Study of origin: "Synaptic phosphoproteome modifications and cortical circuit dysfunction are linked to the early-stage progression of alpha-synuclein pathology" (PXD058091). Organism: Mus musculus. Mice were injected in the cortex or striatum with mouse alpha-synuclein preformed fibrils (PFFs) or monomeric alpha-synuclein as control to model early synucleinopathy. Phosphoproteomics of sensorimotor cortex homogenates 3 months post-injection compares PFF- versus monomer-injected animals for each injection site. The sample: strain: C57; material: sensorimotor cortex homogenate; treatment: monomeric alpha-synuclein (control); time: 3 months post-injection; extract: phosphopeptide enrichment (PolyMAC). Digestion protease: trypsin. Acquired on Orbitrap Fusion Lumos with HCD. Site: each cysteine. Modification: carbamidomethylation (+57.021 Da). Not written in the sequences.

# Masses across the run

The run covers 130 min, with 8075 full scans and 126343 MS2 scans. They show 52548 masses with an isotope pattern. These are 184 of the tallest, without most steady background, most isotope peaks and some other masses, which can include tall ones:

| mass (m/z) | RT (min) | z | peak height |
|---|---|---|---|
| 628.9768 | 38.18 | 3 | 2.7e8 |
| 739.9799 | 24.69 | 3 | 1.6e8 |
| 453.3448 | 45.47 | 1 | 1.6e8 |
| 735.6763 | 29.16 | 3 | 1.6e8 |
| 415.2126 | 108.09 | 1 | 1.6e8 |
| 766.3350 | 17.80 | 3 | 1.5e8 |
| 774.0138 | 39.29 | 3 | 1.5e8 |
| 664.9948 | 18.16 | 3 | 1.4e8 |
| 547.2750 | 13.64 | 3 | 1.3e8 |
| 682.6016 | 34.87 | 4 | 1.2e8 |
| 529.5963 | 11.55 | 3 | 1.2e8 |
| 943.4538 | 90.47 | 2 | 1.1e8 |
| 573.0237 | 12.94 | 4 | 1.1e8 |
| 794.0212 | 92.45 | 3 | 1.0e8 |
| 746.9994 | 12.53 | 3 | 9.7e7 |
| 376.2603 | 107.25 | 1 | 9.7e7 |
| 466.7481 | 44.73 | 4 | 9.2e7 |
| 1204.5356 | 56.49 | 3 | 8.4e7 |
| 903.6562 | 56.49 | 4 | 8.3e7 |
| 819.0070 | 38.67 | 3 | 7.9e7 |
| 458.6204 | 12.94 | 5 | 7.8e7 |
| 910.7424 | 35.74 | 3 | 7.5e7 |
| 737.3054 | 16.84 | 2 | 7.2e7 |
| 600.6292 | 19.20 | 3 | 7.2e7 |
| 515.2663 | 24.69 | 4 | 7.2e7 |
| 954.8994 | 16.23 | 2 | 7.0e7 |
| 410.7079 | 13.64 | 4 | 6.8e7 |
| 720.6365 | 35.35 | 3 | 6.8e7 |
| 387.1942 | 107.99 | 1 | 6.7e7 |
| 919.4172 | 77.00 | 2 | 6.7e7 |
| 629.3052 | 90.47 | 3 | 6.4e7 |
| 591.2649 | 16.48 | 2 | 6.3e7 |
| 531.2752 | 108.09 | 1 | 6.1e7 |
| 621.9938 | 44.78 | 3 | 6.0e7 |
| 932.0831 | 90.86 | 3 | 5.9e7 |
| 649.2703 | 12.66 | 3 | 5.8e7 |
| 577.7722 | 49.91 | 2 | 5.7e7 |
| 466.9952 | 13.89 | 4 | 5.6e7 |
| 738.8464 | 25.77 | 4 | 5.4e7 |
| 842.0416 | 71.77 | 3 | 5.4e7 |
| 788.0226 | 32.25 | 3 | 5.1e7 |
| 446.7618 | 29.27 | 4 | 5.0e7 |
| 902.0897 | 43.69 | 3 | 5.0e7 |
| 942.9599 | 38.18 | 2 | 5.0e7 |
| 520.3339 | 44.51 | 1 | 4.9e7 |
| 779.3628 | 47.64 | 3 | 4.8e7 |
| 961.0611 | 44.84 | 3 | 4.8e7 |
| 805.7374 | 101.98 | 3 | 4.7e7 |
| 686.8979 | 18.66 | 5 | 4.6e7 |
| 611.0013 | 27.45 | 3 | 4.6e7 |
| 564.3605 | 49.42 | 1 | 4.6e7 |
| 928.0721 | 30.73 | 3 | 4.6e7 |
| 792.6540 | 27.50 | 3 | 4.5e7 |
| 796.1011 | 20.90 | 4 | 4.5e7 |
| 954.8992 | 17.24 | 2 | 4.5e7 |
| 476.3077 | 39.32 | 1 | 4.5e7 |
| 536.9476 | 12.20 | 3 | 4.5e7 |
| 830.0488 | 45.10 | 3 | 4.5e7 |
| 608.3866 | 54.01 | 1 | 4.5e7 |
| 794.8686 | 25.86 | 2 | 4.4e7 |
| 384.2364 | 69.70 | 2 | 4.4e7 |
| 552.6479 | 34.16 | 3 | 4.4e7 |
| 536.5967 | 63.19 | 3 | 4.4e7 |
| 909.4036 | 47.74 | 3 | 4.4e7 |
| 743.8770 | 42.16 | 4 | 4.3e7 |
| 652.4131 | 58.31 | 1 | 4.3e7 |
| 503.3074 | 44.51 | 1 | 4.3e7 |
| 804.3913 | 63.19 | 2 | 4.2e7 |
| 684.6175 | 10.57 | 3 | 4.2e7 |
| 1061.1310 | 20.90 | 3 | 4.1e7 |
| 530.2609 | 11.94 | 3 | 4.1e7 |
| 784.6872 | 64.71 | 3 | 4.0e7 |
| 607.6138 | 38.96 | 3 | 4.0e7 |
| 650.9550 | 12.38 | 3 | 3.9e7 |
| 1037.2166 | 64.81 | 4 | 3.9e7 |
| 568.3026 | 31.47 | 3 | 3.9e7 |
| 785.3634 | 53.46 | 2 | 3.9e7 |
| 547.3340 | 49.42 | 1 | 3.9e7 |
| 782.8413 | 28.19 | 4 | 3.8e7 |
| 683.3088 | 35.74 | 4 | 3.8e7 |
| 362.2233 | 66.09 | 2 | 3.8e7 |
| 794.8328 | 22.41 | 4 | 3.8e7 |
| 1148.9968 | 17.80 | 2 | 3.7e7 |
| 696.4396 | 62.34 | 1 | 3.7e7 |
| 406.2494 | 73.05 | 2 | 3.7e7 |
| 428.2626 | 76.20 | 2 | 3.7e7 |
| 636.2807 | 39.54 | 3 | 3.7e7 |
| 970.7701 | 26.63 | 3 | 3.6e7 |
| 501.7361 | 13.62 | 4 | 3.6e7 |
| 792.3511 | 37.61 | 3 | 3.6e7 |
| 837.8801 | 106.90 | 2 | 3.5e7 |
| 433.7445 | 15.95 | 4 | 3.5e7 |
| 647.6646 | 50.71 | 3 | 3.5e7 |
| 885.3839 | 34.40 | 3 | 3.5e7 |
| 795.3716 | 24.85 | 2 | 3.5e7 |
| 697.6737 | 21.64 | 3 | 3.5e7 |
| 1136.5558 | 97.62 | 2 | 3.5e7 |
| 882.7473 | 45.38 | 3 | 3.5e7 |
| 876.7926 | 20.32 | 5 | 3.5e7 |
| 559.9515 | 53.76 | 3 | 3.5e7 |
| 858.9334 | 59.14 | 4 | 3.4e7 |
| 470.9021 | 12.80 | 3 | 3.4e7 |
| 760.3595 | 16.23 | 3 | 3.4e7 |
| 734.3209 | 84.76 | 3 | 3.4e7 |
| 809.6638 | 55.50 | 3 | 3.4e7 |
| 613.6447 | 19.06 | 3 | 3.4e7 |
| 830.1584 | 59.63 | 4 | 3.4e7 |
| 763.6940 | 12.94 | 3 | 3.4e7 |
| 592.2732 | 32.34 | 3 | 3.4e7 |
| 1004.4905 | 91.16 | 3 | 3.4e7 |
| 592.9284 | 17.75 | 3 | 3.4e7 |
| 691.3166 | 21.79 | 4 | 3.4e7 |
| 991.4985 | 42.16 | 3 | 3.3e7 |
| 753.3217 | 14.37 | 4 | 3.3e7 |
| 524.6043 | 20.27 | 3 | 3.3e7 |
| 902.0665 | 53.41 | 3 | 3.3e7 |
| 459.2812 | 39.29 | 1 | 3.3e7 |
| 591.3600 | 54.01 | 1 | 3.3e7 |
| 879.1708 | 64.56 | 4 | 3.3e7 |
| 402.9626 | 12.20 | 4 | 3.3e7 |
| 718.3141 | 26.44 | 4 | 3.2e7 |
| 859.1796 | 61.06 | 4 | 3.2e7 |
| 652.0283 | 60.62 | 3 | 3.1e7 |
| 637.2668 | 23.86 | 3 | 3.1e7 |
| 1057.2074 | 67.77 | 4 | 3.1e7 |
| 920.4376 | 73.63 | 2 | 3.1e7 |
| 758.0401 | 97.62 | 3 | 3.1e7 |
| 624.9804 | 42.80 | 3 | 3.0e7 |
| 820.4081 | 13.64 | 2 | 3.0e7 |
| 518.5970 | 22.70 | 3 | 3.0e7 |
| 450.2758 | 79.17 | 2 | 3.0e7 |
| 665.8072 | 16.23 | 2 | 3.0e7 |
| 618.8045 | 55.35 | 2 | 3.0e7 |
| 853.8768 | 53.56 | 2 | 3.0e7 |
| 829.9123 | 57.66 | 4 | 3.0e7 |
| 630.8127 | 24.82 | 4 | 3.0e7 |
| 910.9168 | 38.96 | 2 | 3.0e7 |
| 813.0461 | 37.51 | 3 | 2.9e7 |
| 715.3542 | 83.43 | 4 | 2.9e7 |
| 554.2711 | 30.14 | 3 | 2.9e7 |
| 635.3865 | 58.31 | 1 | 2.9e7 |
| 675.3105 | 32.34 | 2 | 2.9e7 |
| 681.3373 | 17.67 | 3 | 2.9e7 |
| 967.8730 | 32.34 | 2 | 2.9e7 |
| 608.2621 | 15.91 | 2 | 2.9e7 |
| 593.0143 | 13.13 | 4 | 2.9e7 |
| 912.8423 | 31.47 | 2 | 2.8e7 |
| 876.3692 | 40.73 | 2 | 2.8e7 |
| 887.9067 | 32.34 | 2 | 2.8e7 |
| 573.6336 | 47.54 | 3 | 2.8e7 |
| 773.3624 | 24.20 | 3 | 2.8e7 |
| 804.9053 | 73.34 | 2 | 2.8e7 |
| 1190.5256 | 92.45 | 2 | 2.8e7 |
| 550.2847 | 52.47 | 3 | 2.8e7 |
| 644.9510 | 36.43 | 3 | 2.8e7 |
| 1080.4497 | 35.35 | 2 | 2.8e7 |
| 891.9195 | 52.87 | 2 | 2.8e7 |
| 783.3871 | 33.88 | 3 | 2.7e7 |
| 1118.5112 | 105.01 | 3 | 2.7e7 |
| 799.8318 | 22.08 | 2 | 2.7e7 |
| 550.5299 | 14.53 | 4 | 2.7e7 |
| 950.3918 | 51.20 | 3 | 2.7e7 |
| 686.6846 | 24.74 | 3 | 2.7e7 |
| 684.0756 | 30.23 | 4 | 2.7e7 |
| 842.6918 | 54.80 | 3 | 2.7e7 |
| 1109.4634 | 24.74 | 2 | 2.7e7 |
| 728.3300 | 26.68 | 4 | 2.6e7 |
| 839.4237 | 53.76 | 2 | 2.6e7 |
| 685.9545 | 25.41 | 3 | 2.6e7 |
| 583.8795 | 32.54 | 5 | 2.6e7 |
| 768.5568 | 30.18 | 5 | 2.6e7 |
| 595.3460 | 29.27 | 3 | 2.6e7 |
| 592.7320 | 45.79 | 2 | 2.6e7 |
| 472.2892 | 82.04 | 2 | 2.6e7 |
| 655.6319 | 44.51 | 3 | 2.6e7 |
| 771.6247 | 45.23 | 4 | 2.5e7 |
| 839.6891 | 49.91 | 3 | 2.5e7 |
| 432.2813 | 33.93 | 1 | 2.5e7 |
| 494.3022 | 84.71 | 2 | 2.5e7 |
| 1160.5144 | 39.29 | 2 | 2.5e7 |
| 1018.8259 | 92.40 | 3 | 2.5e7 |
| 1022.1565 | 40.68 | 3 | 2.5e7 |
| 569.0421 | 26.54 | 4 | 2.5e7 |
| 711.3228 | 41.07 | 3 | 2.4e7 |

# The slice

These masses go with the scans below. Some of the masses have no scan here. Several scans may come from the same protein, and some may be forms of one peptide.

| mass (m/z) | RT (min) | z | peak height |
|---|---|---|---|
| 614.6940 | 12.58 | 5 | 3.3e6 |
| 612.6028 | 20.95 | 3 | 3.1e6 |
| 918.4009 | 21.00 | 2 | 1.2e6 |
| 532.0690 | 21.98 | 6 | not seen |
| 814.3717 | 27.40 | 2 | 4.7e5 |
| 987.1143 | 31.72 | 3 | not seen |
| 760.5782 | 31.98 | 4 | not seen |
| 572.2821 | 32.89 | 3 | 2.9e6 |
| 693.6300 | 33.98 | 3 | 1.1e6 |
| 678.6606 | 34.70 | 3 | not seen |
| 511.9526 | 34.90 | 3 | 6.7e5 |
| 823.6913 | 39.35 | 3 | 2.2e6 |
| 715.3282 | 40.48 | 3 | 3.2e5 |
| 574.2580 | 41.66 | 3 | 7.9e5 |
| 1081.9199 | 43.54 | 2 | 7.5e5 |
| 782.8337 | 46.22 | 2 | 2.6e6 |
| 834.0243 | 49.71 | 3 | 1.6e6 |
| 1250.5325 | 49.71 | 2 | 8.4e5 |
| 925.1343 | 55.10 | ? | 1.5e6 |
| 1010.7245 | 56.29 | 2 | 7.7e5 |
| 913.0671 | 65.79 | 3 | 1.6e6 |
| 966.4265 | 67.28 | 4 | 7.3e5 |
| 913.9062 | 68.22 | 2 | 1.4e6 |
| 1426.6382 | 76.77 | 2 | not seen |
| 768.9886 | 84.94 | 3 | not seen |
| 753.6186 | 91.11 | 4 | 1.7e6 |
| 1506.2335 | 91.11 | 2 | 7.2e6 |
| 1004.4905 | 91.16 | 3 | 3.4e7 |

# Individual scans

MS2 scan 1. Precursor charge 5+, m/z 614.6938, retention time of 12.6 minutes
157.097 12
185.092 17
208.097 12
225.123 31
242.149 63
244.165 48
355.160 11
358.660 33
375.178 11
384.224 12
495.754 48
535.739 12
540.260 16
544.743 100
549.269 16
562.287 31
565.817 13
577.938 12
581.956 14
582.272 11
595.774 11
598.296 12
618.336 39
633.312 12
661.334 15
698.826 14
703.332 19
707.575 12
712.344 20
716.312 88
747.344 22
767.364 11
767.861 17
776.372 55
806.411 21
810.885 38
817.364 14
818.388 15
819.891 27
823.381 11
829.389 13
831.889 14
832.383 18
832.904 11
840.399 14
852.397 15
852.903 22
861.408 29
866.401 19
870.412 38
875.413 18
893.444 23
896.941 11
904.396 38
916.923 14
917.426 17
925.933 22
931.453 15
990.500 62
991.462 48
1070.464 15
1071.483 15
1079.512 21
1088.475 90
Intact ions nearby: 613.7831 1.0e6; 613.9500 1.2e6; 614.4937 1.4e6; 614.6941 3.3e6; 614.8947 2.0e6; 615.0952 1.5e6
What each peak is:
- 157.097: y3-98^2+
- 185.092: internal PS
- 225.123: b2-17
- 242.149: b2
- 244.165: y2
- 358.660: y6^2+
- 384.224: y4-98
- 495.754: y10-98^2+
- 535.739: y10-18^2+
- 544.743: y10^2+
- 598.296: b17^3+
- 618.336: y6-98
- 661.334: b12-17^2+
- 716.312: y6
- 767.861: precursor^4+
- 806.411: y8-98
- 817.364: y7
- 818.388: y23^3+
- 832.904: b16^2+
- 893.444: y9-98
- 896.941: b17^2+
- 904.396: y8
- 931.453: b18-18^2+
- 990.500: y10-98
- 1070.464: y10-18
- 1088.475: y10
Putative peptide: LQSGETAKEEKHPASAQSTPSSTPHAS(ph)PK as its M+1 isotope
Reliability: fairly confident, 90%
Also possible: none found

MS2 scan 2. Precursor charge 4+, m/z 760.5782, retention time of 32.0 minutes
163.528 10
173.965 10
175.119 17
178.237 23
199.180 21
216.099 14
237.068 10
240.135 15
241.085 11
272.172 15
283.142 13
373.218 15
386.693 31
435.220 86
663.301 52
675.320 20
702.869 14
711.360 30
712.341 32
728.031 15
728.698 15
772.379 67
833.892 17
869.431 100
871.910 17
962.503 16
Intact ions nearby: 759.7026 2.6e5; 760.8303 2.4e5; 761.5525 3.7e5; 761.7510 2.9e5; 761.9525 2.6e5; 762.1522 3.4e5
What each peak is:
- 175.119: y1
- 216.099: internal SQ
- 240.135: internal PAA
- 272.172: y2
- 373.218: y3
- 386.693: y7^2+
- 435.220: y8^2+
- 675.320: y6
- 772.379: y7
- 869.431: y8
Putative peptide: AKDQPDGTSLS(ph)PAQS(ph)PSQSQPPAACTPR
Reliability: doubtful, 20%
Also possible: AKDQPDGTSLS(ph)PAQSPS(ph)QSQPPAACTPR (doubtful, 5%); AKDQPDGTS(ph)LS(ph)PAQSPSQSQPPAACTPR (doubtful, 5%); AKDQPDGTS(ph)LSPAQS(ph)PSQSQPPAACTPR (doubtful, 5%)

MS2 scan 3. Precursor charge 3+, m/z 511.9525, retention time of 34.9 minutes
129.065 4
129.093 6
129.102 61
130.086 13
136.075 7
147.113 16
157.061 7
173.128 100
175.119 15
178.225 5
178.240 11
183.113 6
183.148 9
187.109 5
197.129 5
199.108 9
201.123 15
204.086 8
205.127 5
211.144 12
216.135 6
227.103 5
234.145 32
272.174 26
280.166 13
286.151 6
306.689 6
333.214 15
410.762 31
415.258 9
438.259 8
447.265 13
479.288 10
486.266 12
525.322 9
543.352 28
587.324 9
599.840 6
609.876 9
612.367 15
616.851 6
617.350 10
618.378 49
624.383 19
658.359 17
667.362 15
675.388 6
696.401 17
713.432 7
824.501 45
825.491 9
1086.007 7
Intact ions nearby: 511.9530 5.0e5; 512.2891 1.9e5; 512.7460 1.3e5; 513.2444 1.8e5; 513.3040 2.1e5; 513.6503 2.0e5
What each peak is:
- 129.102: y1-18
- 130.086: y1-17
- 147.113: y1
- 173.128: a2
- 183.113: b2-18
- 183.148: internal PL-28
- 187.109: internal VS
- 201.123: b2
- 211.144: internal PL
- 216.135: y2-18
- 234.145: y2
- 272.174: y5^2+
- 286.151: internal ER
- 306.689: y6-98^2+
- 333.214: y3
- 447.265: b8-98^2+
- 479.288: precursor-98^3+
- 486.266: b4
- 543.352: y5
- 612.367: y6-98
- 618.378: y11-98^2+
- 658.359: y11-18^2+
- 667.362: y11^2+
- 696.401: b6
- 824.501: b7
Putative peptide: SIERPLKS(ph)PLVSK
Reliability: confident, 99%
Also possible: none found

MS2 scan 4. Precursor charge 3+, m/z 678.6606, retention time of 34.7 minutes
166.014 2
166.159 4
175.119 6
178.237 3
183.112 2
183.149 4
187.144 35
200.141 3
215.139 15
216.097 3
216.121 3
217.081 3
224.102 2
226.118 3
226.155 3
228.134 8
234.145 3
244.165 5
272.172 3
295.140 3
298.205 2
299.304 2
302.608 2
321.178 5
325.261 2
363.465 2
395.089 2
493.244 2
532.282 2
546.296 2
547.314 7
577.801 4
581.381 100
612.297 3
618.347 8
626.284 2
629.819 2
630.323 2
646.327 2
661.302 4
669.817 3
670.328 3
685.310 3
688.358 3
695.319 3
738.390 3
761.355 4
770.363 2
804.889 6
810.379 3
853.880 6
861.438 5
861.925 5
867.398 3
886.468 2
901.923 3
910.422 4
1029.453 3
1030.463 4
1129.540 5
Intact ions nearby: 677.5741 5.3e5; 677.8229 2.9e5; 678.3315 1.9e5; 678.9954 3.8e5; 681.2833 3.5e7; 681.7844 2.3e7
What each peak is:
- 187.144: a2
- 215.139: b2
- 234.145: y2
- 321.178: y3
- 618.347: y6
- 646.327: y13-98^2+
- 695.319: y13^2+
- 804.889: y16-98^2+
- 853.880: y16^2+
- 861.438: y17-98^2+
- 910.422: y17^2+
Putative peptide: TLLSETSSQSSKS(ph)PSLSSK
Reliability: tentative, 40%
Also possible: TLLSETSSQS(ph)SKSPSLSSK (doubtful, 15%); TLLSETS(ph)SQSSKSPSLSSK (doubtful, 10%); TLLSETSSQSS(ph)KSPSLSSK (doubtful, 10%)

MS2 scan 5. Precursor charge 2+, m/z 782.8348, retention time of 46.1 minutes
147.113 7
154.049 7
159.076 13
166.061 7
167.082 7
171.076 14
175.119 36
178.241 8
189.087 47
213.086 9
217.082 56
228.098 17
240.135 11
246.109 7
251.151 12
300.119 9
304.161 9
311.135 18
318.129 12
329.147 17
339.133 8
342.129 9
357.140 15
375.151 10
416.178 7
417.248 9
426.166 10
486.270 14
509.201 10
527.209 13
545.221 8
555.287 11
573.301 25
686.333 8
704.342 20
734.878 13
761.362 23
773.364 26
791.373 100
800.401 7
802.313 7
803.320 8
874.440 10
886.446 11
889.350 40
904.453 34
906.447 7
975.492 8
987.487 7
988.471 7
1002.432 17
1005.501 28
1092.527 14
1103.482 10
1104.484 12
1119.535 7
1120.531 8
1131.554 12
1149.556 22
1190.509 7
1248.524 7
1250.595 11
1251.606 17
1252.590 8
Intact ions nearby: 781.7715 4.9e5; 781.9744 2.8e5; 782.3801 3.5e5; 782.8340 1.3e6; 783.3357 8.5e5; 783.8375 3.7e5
What each peak is:
- 159.076: internal TG
- 175.119: y1
- 189.087: a2
- 217.082: b2
- 228.098: internal TGS-18
- 246.109: internal TGS
- 300.119: b3-18
- 304.161: y2
- 318.129: b3
- 357.140: b4-18
- 375.151: b4
- 417.248: y3
- 486.270: y4-98
- 545.221: b6-18
- 573.301: y5-98
- 704.342: y6-98
- 791.373: y7-98
- 802.313: y6
- 889.350: y7
- 904.453: y8-98
- 1002.432: y8
- 1005.501: y9-98
- 1092.527: y10-98
- 1103.482: y9
- 1104.484: y9 isotope
- 1149.556: y11-98
- 1190.509: y10
- 1250.595: y12-98
Putative peptide: SETGSTISMSS(ph)LER
Reliability: fairly confident, 90%
Also possible: SETGSTISMS(ph)SLER (doubtful, 10%)

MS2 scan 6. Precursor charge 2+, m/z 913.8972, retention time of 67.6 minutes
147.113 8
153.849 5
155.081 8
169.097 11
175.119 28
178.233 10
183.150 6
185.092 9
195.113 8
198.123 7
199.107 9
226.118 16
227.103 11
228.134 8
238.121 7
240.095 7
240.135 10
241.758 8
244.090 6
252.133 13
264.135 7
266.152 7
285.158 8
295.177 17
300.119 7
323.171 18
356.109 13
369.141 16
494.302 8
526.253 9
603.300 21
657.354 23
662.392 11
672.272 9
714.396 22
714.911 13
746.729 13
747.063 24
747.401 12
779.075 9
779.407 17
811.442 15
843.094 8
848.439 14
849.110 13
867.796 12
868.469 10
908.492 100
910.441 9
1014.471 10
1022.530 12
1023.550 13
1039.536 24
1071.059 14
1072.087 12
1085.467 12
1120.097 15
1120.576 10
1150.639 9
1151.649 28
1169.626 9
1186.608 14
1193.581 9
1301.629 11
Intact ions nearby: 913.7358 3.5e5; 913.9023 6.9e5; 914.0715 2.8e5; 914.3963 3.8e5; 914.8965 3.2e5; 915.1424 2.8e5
What each peak is:
- 175.119: y1
- 244.090: b3-98
- 300.119: internal PSD
- 714.396: y7
- 811.442: y8
- 908.492: y9
- 1039.536: y10
- 1186.608: y11
- 1301.629: y12
Putative peptide: SSS(ph)PSDFMPPLSQGPGR
Reliability: leaning, 65%
Also possible: S(ph)SSPSDFMPPLSQGPGR (doubtful, 15%); SS(ph)SPSDFMPPLSQGPGR (doubtful, 10%)

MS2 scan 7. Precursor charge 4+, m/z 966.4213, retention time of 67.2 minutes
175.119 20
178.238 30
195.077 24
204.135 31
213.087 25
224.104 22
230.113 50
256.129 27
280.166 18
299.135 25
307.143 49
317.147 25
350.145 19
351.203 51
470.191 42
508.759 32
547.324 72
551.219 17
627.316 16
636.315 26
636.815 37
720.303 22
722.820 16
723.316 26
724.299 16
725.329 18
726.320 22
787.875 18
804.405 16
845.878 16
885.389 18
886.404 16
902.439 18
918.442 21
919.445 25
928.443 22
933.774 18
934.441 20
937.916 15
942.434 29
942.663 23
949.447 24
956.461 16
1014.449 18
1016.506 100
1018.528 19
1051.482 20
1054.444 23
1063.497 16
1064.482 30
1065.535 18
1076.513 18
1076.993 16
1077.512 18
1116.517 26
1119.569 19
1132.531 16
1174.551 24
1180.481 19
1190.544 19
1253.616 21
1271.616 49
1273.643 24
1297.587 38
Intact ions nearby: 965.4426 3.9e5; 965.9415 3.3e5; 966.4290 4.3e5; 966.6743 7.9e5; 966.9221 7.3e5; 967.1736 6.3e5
What each peak is:
- 204.135: y2
- 256.129: internal PGT
- 351.203: y3
- 470.191: internal PDEQ
- 508.759: y9^2+
- 547.324: y5
- 627.316: y12-18^2+
- 636.315: y12^2+
- 636.815: y12^2+ isotope
- 845.878: b15-98^2+
- 902.439: y8-17
- 919.445: y8
- 1016.506: y9
- 1174.551: y11
- 1180.481: b21-17^2+
- 1253.616: y12-18
- 1271.616: y12
Putative peptide: EGS(ph)PLKEESLAREDS(ph)PLGS(ph)PGSQPGTPDEQPVFGK
Reliability: doubtful, 30%
Also possible: EGS(ph)PLKEES(ph)LAREDSPLGS(ph)PGSQPGTPDEQPVFGK (doubtful, 10%); EGSPLKEES(ph)LAREDS(ph)PLGS(ph)PGSQPGTPDEQPVFGK (doubtful, 5%); EGS(ph)PLKEES(ph)LAREDS(ph)PLGSPGSQPGTPDEQPVFGK (doubtful, 5%)

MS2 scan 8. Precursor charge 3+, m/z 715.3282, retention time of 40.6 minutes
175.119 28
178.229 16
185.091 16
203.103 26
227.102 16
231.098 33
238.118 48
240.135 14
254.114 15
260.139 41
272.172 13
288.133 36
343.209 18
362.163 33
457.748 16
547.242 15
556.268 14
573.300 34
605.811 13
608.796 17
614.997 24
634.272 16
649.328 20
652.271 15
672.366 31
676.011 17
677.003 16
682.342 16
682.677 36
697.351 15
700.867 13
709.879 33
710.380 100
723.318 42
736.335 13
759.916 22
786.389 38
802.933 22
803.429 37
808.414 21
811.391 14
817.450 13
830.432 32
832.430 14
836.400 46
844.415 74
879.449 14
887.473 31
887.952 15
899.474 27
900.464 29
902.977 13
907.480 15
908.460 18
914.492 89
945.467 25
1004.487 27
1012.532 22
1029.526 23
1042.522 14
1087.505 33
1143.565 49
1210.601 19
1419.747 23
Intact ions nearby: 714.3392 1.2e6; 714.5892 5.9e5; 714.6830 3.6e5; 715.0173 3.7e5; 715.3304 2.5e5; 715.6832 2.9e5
What each peak is:
- 175.119: y1
- 272.172: y2
- 343.209: y3
- 362.163: b7^2+
- 556.268: y5-17
- 573.300: y5
- 605.811: y12-98^2+
- 608.796: b12-98^2+
- 634.272: b6-18
- 672.366: y6
- 682.677: precursor-98^3+
- 723.318: b7
- 830.432: y8
- 836.400: b8
- 945.467: y9
- 1004.487: b10-98
- 1042.522: y10
- 1210.601: y12-98
Putative peptide: HRDGGEALVS(ph)PDGTVTEAPR
Reliability: fairly confident, 90%
Also possible: none found

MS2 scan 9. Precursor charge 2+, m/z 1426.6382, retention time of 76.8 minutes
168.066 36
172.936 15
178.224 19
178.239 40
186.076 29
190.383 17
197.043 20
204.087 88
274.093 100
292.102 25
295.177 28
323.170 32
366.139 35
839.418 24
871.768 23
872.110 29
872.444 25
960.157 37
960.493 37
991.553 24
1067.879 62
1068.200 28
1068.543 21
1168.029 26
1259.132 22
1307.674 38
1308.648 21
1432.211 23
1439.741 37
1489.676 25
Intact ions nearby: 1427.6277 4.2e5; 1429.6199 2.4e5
What each peak is: no ion series assigned
Putative peptide: no confident match

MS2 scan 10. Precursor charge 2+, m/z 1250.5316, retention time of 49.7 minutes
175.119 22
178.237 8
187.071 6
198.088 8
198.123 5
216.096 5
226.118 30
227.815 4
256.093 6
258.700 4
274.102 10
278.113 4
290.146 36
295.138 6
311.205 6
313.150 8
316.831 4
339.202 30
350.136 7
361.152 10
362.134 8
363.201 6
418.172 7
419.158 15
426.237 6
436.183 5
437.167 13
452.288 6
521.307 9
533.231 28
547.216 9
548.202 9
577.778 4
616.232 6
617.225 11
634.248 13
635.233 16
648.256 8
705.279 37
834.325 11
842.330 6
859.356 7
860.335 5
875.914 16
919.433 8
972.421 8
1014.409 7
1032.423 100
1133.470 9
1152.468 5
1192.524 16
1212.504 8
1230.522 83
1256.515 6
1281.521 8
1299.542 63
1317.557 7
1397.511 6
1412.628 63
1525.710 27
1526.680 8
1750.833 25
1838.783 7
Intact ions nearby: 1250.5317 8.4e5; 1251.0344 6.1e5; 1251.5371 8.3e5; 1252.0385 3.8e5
What each peak is:
- 175.119: y1
- 187.071: internal GE
- 198.088: b2-18
- 198.123: internal PQ-28
- 216.096: b2
- 226.118: internal PQ
- 256.093: internal GES-18
- 274.102: internal GES
- 290.146: y2
- 295.138: internal SPQ-18
- 313.150: internal SPQ
- 339.202: internal PQL
- 350.136: internal YGE
- 361.152: b3-18
- 362.134: b3-17
- 418.172: b4-18
- 419.158: b4-17
- 426.237: internal SPQL
- 436.183: b4
- 437.167: internal SYGE
- 452.288: internal PQLL
- 533.231: y4
- 547.216: b5-18
- 548.202: b5-17
- 634.248: b6-18
- 635.233: b6-17
- 648.256: y5
- 705.279: y6
- 834.325: y7
- 859.356: b8-18
- 860.335: b8-17
- 875.914: y16-98^2+
- 919.433: y17-98^2+
- 1014.409: y9-18
- 1032.423: y9
- 1133.470: y10
- 1212.504: y11-18
- 1230.522: y11
- 1299.542: y12-98
- 1397.511: y12
- 1412.628: y13-98
- 1525.710: y14-98
- 1750.833: y16-98
Putative peptide: QSYGESPQLLS(ph)PTPTEGDQDDR
Reliability: confident, 99%
Also possible: none found

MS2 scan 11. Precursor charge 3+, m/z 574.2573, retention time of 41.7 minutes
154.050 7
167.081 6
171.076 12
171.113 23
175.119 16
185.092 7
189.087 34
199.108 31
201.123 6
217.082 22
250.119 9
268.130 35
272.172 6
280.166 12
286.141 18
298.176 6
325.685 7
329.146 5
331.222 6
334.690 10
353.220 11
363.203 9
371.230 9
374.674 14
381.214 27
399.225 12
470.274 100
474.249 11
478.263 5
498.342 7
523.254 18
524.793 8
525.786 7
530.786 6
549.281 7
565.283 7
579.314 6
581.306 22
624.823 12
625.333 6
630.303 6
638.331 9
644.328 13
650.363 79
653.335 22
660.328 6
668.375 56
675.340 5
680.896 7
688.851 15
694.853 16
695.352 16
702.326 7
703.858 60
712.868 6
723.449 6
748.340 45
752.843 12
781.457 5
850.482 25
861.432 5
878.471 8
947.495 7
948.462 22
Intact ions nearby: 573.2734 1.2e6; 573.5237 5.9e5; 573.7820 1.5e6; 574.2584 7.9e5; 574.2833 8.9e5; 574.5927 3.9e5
What each peak is:
- 175.119: y1
- 189.087: a2
- 217.082: b2
- 331.222: y2
- 474.249: y8-98^2+
- 530.786: y9-98^2+
- 581.306: y10-98^2+
- 624.823: y11-98^2+
- 630.303: y10^2+
- 653.335: y12-98^2+
- 702.326: y12^2+
- 703.858: y13-98^2+
- 752.843: y13^2+
- 861.432: y7-17
Putative peptide: SETGSTIS(ph)MSSLERR
Reliability: tentative, 50%
Also possible: SETGST(ph)ISMSSLERR (doubtful, 20%); SETGSTISMSS(ph)LERR (doubtful, 15%); SETGSTISMS(ph)SLERR (doubtful, 15%)

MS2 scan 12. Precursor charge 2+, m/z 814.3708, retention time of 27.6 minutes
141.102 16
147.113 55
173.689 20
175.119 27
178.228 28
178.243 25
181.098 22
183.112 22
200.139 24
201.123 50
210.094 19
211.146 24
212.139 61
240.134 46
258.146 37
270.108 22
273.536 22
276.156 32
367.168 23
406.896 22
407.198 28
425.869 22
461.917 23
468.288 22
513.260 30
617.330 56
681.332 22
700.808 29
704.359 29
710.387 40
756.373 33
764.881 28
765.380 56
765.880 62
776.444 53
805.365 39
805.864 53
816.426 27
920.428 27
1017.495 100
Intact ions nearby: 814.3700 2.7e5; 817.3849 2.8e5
What each peak is:
- 147.113: y1
- 201.123: a2
- 211.146: internal PL
- 258.146: y2-18
- 276.156: y2
- 407.198: y3
- 513.260: b5-98
- 617.330: y5
- 704.359: y6
- 765.380: precursor-98^2+
- 765.880: precursor-98^2+ isotope
- 805.365: precursor-18^2+
- 805.864: precursor-17^2+
- 920.428: y8
- 1017.495: y9
Putative peptide: EVKS(ph)SPSESPLMEK
Reliability: leaning, 75%
Also possible: EVKSS(ph)PSESPLMEK (doubtful, 20%)

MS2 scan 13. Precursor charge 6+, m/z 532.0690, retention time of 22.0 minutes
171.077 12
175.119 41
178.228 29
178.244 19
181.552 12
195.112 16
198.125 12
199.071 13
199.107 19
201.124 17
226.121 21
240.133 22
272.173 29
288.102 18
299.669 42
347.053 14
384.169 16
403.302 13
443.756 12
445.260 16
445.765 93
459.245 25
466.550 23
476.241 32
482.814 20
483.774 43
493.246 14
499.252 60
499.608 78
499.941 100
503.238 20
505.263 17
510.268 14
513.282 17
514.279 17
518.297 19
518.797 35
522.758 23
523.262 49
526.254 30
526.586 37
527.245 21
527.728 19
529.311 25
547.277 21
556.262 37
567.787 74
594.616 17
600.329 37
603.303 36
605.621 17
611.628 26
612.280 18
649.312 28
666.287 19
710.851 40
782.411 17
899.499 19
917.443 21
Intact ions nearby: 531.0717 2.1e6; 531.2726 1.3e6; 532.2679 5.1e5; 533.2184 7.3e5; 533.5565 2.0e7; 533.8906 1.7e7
What each peak is: no ion series assigned
Putative peptide: no reliable match

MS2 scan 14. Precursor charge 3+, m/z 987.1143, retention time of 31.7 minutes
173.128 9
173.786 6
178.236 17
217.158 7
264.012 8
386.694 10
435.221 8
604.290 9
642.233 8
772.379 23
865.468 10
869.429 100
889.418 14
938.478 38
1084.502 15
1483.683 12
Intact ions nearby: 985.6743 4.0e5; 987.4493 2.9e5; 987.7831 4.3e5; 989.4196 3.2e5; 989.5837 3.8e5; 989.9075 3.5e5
What each peak is:
- 386.694: y7^2+
- 435.221: y8^2+
- 604.290: y5
- 772.379: y7
- 869.429: y8
- 889.418: b18-98^2+
- 1483.683: y14
Putative peptide: AKDQPDGTSLS(ph)PAQSPSQSQPPAACTPR
Reliability: doubtful, 30%
Also possible: AKDQPDGTSLSPAQS(ph)PSQSQPPAACTPR (doubtful, 15%); AKDQPDGTS(ph)LSPAQSPSQSQPPAACTPR (doubtful, 5%); AKDQPDGTSLSPAQSPS(ph)QSQPPAACTPR (doubtful, 5%)

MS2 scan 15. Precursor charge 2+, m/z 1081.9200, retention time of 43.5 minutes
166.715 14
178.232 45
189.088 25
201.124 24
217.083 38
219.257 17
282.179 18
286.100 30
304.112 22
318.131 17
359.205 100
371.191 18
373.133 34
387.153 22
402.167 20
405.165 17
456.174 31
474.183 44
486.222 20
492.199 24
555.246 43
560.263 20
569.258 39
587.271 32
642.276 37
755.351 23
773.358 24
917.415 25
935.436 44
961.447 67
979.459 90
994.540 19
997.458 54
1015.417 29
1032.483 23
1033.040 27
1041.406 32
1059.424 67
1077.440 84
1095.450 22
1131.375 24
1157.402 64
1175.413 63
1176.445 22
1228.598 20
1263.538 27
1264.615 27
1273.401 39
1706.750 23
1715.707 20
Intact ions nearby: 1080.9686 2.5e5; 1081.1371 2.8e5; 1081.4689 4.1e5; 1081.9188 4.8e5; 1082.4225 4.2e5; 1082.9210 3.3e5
What each peak is:
- 189.088: b2
- 359.205: y3
- 387.153: b4-18
- 405.165: b4
- 474.183: b5-18
- 492.199: b5
- 587.271: b6-18
- 1175.413: y11-98
- 1273.401: y11
Putative peptide: TSSESIVSVPAS(ph)S(ph)TSGS(ph)PSR
Reliability: doubtful, 30%
Also possible: TSSESIVSVPASS(ph)T(ph)SGS(ph)PSR (doubtful, 20%); TSSESIVSVPAS(ph)ST(ph)SGS(ph)PSR (doubtful, 20%); TSSESIVSVPAS(ph)S(ph)TS(ph)GSPSR (doubtful, 5%)

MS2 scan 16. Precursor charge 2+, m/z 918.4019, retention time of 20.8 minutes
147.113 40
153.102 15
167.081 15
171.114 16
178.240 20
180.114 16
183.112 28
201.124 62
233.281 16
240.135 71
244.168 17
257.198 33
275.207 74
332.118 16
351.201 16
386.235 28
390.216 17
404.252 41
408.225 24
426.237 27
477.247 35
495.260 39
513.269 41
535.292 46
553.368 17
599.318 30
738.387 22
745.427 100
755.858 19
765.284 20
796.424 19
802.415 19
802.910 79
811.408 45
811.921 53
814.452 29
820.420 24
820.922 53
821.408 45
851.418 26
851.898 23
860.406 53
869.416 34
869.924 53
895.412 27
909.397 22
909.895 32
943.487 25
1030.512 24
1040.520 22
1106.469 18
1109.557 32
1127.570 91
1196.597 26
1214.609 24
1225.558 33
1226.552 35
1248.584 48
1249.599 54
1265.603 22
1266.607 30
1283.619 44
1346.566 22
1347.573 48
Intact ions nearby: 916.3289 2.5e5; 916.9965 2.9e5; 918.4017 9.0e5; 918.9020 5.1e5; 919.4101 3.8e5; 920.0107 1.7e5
What each peak is:
- 147.113: y1
- 201.124: a2
- 257.198: y2-18
- 275.207: y2
- 386.235: y3-18
- 404.252: y3
- 426.237: b4-98
- 513.269: b5-98
- 535.292: y4
- 745.427: y6
- 814.452: y7-98
- 869.416: precursor-98^2+
- 869.924: precursor-98^2+ isotope
- 895.412: y7-17
- 909.397: precursor-18^2+
- 909.895: precursor-17^2+
- 943.487: y8-98
- 1030.512: y9-98
- 1127.570: y10-98
- 1214.609: y11-98
- 1225.558: y10
- 1226.552: y10 isotope
Putative peptide: EVKS(ph)SPSES(ph)PLMEKK
Reliability: fairly confident, 95%
Also possible: none found

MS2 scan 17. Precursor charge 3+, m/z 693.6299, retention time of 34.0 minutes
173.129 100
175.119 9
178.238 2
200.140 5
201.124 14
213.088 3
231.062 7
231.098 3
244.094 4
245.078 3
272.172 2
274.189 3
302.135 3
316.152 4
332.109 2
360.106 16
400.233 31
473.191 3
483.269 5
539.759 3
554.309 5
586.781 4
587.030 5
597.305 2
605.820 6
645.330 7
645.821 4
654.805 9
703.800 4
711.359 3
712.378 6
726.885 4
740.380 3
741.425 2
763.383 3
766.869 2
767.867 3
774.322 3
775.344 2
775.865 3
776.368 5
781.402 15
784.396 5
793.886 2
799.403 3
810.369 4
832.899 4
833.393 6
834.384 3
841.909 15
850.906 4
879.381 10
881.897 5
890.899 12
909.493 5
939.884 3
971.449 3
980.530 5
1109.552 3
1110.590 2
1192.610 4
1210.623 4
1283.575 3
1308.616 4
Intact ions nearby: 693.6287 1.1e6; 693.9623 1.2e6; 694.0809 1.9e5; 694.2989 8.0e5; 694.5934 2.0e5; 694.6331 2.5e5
What each peak is:
- 173.129: a2
- 175.119: y1
- 200.140: internal AK
- 201.124: b2
- 213.088: internal TE-18
- 231.062: internal DD
- 231.098: internal TE
- 245.078: internal DE
- 302.135: internal TEA
- 316.152: b3
- 360.106: internal DDE
- 400.233: y3
- 473.191: internal IDDE
- 483.269: y4-98
- 539.759: y10-98^2+
- 554.309: y5-98
- 654.805: y12-98^2+
- 703.800: y12^2+
- 712.378: y7-98
- 775.865: y14-98^2+
- 776.368: y14-98^2+ isotope
- 833.393: y15-98^2+
- 879.381: y8-98
- 890.899: y16-98^2+
- 939.884: y16^2+
- 1308.616: y12-98
Putative peptide: SIDDEITEAKS(ph)GTAT(ph)PQR
Reliability: fairly confident, 90%
Also possible: SIDDEIT(ph)EAKSGTAT(ph)PQR (doubtful, 5%)

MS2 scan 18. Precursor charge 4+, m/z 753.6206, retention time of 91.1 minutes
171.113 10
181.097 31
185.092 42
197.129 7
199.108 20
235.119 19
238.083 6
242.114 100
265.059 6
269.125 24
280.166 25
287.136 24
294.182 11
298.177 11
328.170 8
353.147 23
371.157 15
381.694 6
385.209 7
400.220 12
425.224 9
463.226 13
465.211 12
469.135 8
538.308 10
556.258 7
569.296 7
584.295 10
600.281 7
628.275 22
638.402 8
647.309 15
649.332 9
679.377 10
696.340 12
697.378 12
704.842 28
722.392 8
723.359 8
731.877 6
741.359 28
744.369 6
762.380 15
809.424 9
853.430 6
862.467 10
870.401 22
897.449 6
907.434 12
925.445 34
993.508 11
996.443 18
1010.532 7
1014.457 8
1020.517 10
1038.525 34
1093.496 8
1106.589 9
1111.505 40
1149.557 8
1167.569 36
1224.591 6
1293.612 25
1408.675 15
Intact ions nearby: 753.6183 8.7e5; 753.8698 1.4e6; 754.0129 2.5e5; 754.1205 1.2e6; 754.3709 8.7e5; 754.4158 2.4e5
What each peak is:
- 185.092: y2-98
- 242.114: y3-98
- 265.059: y2-18
- 269.125: b3-18
- 280.166: internal PTV-18
- 287.136: b3
- 294.182: internal PPV
- 298.177: internal PTV
- 328.170: internal PVM
- 371.157: y4-98
- 385.209: internal PTVS
- 400.220: b4
- 425.224: internal PPVM
- 465.211: internal PHTE
- 469.135: y4
- 538.308: internal PPVMI
- 556.258: y10-98^2+
- 569.296: internal PTVSPS
- 628.275: internal PHTEY
- 647.309: y6-98
- 679.377: b7-18
- 697.378: b7
- 704.842: y13-98^2+
- 741.359: internal PHTEYI
- 1010.532: b20-17^2+
- 1014.457: y9-98
- 1111.505: y10-98
- 1408.675: y13-98
Putative peptide: GTQLPTVSPSPPVMIPTVPHTEYIEGS(ph)P
Reliability: fairly confident, 90%
Also possible: none found

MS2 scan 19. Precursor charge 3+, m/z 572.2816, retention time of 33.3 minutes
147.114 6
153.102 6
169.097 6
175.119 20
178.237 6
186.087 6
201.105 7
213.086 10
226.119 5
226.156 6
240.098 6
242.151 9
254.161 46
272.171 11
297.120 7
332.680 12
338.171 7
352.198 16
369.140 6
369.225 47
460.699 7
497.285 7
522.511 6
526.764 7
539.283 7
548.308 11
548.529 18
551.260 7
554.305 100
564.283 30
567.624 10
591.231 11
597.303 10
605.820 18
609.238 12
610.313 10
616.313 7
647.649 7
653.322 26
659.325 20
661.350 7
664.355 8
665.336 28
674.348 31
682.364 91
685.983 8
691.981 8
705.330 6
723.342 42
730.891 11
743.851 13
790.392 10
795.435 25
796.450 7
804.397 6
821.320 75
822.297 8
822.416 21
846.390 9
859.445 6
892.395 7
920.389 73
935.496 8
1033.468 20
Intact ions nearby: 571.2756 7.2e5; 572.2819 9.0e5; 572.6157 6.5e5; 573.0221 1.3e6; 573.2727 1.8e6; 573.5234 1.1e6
What each peak is:
- 175.119: y1
- 186.087: internal QG
- 213.086: internal PD
- 226.119: internal QP
- 242.151: internal LQ
- 254.161: b2
- 272.171: y2
- 352.198: y3-17
- 369.225: y3
- 460.699: b8^2+
- 497.285: y4
- 554.305: y5
- 591.231: b5-18
- 609.238: b5
- 665.336: y6-17
- 682.364: y6
- 723.342: b7-98
- 821.320: b7
- 822.416: b8-98
- 892.395: a8
- 920.389: b8
- 935.496: b9-98
- 1033.468: b9
Putative peptide: RPS(ph)TSPDVLQGQPPR
Reliability: tentative, 45%
Also possible: RPSTS(ph)PDVLQGQPPR (tentative, 40%); RPST(ph)SPDVLQGQPPR (doubtful, 15%)

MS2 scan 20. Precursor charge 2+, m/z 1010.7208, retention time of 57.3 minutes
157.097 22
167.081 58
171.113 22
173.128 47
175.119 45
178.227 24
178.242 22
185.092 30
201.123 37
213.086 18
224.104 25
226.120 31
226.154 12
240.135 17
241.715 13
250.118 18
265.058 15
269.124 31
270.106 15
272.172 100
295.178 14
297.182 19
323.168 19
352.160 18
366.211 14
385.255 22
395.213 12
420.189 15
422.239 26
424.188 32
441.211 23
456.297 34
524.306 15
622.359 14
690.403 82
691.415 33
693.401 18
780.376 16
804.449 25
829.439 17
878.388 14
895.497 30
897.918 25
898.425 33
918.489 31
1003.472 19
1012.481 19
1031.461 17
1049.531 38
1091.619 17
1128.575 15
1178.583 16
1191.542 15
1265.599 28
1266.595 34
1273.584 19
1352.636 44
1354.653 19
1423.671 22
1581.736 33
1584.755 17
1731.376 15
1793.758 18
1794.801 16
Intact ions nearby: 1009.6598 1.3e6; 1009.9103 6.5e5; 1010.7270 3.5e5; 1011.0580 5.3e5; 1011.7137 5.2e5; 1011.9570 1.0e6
What each peak is: no ion series assigned
Putative peptide: unknown

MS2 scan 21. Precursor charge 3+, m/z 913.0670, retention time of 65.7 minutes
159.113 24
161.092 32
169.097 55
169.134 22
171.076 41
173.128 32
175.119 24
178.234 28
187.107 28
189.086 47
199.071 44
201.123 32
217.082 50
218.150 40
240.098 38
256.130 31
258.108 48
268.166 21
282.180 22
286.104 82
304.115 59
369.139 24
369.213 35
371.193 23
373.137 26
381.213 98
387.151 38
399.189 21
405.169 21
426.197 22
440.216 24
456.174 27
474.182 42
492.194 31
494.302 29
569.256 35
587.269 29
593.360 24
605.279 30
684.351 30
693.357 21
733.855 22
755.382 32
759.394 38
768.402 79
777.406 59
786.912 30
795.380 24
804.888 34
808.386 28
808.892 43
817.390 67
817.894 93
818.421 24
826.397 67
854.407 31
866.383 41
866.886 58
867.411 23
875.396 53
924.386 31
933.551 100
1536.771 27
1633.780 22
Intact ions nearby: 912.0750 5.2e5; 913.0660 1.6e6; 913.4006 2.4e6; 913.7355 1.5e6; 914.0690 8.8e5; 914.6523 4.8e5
What each peak is:
- 161.092: a2
- 171.076: b2-18
- 189.086: b2
- 201.123: y2-17
- 218.150: y2
- 256.130: internal PAS
- 258.108: b3-18
- 268.166: internal VPA
- 286.104: internal SSE-18
- 304.115: internal SSE
- 381.213: y3
- 387.151: b4-18
- 474.182: b5-18
- 492.194: b5
- 494.302: y4
- 587.269: b6-18
- 593.360: y5
- 605.279: b6
- 875.396: y16-98^2+
- 924.386: y16^2+
- 933.551: y8
Putative peptide: TSSESIVSVPASS(ph)TS(ph)GS(ph)PSRVIYAK
Reliability: doubtful, 20%
Also possible: TSSESIVSVPAS(ph)STS(ph)GS(ph)PSRVIYAK (doubtful, 15%); TSSESIVSVPASS(ph)T(ph)SGS(ph)PSRVIYAK (doubtful, 15%); TSSESIVSVPAS(ph)S(ph)TSGS(ph)PSRVIYAK (doubtful, 15%)

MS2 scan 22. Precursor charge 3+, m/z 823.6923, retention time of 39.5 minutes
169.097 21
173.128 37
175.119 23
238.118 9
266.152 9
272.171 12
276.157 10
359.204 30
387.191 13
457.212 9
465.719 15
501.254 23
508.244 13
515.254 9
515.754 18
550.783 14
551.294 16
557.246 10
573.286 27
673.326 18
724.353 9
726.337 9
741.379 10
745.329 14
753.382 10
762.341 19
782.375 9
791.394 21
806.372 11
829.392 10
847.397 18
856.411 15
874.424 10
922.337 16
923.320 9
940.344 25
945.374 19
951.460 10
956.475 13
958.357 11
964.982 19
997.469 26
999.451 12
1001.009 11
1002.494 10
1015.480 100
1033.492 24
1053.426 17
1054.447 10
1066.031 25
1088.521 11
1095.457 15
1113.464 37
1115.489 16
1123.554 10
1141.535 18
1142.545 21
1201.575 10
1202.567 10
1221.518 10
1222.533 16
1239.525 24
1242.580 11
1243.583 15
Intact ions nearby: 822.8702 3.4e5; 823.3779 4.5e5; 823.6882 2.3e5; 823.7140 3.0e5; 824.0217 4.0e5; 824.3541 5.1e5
What each peak is:
- 175.119: y1
- 359.204: y3
- 508.244: y11-98^2+
- 673.326: y7-98
- 806.372: b15^2+
- 847.397: y9-98
- 940.344: b8-18
- 945.374: y9
- 958.357: b8
- 1015.480: y11-98
- 1053.426: b9-18
- 1095.457: y11-18
- 1113.464: y11
- 1239.525: b11-18
Putative peptide: ETRTSS(ph)ESIVSVPASSTSGS(ph)PSR
Reliability: doubtful, 15%
Also possible: ETRTS(ph)SESIVSVPASSTSGS(ph)PSR (doubtful, 15%); ET(ph)RTSSESIVSVPASSTSGS(ph)PSR (doubtful, 10%); ETRT(ph)SSESIVSVPASSTSGS(ph)PSR (doubtful, 10%)

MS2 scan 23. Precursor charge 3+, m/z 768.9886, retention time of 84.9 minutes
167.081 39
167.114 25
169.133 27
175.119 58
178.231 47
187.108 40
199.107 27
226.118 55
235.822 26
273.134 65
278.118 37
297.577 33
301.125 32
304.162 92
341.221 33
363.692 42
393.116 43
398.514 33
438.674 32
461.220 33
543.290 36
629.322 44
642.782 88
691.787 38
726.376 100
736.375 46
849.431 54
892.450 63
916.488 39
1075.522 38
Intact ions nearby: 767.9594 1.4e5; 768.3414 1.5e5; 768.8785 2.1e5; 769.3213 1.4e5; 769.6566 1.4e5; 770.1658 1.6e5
What each peak is:
- 175.119: y1
- 226.118: internal PQ
- 273.134: a2
- 301.125: b2
- 304.162: y2
- 363.692: y6^2+
- 393.116: internal PQS(ph)
- 438.674: y7-17^2+
- 629.322: y5
- 642.782: y11-98^2+
- 691.787: y11^2+
- 726.376: y6
- 892.450: y8-98
Putative peptide: NWYQSMIPQS(ph)PS(ph)PPLDER
Reliability: fairly confident, 90%
Also possible: none found

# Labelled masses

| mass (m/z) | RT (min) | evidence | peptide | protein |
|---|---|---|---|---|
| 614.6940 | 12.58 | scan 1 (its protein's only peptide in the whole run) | LQSGETAKEEKHPASAQSTPSSTPHAS(ph)PK as its M+1 isotope | P33monox (rests on one peptide) |
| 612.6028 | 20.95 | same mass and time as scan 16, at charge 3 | EVKS(ph)SPSES(ph)PLMEKK | Slc20a1 |
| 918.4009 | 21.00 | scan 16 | EVKS(ph)SPSES(ph)PLMEKK | Slc20a1 |
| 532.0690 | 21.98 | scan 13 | no label | - |
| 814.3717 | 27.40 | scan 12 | EVKS(ph)SPSESPLMEK (site uncertain) | Slc20a1 |
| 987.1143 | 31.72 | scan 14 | AKDQPDGTSLS(ph)PAQSPSQSQPPAACTPR (only a guess) | Mprip, if the peptide is right |
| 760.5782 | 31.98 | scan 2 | AKDQPDGTSLS(ph)PAQS(ph)PSQSQPPAACTPR (only a guess) | Mprip, if the peptide is right |
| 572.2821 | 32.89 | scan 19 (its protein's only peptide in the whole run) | RPS(ph)TSPDVLQGQPPR (site uncertain) | Ube2j1 (rests on one peptide) |
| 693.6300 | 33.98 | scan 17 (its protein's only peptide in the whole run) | SIDDEITEAKS(ph)GTAT(ph)PQR (site uncertain) | Prkaa1 (rests on one peptide) |
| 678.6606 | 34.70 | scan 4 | TLLSETSSQSSKS(ph)PSLSSK (only a guess) | Usp24, if the peptide is right |
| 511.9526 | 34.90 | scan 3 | SIERPLKS(ph)PLVSK | Garnl3 |
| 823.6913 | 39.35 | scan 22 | ETRTSS(ph)ESIVSVPASSTSGS(ph)PSR (only a guess) | Ablim2, if the peptide is right |
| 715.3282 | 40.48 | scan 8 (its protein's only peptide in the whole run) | HRDGGEALVS(ph)PDGTVTEAPR | Ahcyl2 (rests on one peptide) |
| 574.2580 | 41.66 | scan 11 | SETGSTIS(ph)MSSLERR (site uncertain) | Adgrb3 |
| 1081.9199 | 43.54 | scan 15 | TSSESIVSVPAS(ph)S(ph)TSGS(ph)PSR (only a guess) | Ablim2, if the peptide is right |
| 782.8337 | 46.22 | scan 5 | SETGSTISMSS(ph)LER (site uncertain) | Adgrb3 |
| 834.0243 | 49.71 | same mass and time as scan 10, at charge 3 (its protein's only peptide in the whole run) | QSYGESPQLLS(ph)PTPTEGDQDDR | Ablim2 (or a close relative) (rests on one peptide) |
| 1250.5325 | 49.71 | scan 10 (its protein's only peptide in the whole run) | QSYGESPQLLS(ph)PTPTEGDQDDR | Ablim2 (or a close relative) (rests on one peptide) |
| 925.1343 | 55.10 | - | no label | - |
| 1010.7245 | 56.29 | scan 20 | no label | - |
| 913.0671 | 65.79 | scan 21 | TSSESIVSVPASS(ph)TS(ph)GS(ph)PSRVIYAK (only a guess) | Ablim2, if the peptide is right |
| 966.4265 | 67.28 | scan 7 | EGS(ph)PLKEESLAREDS(ph)PLGS(ph)PGSQPGTPDEQPVFGK (only a guess) | Ermn, if the peptide is right |
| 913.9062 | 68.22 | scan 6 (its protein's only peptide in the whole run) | SSS(ph)PSDFMPPLSQGPGR (site uncertain) | Usp54 (rests on one peptide) |
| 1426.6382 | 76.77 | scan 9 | no label | - |
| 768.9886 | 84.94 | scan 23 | NWYQSMIPQS(ph)PS(ph)PPLDER | Pde4b |
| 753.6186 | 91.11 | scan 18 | GTQLPTVSPSPPVMIPTVPHTEYIEGS(ph)P | Map6 |
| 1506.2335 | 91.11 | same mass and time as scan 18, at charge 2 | GTQLPTVSPSPPVMIPTVPHTEYIEGS(ph)P | Map6 |
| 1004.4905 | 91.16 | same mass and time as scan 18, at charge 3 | GTQLPTVSPSPPVMIPTVPHTEYIEGS(ph)P | Map6 |

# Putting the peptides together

- Scans 5 and 11: 2 peptides of Adhesion G protein-coupled receptor B3 (Adgrb3, Q80ZF8). These scans cover residues 1401-1415 of its 1522 residues.
- Scans 12 and 16: 2 peptides of Sodium-dependent phosphate transporter 1 (Slc20a1, Q61609). These scans cover residues 265-279 of its 681 residues.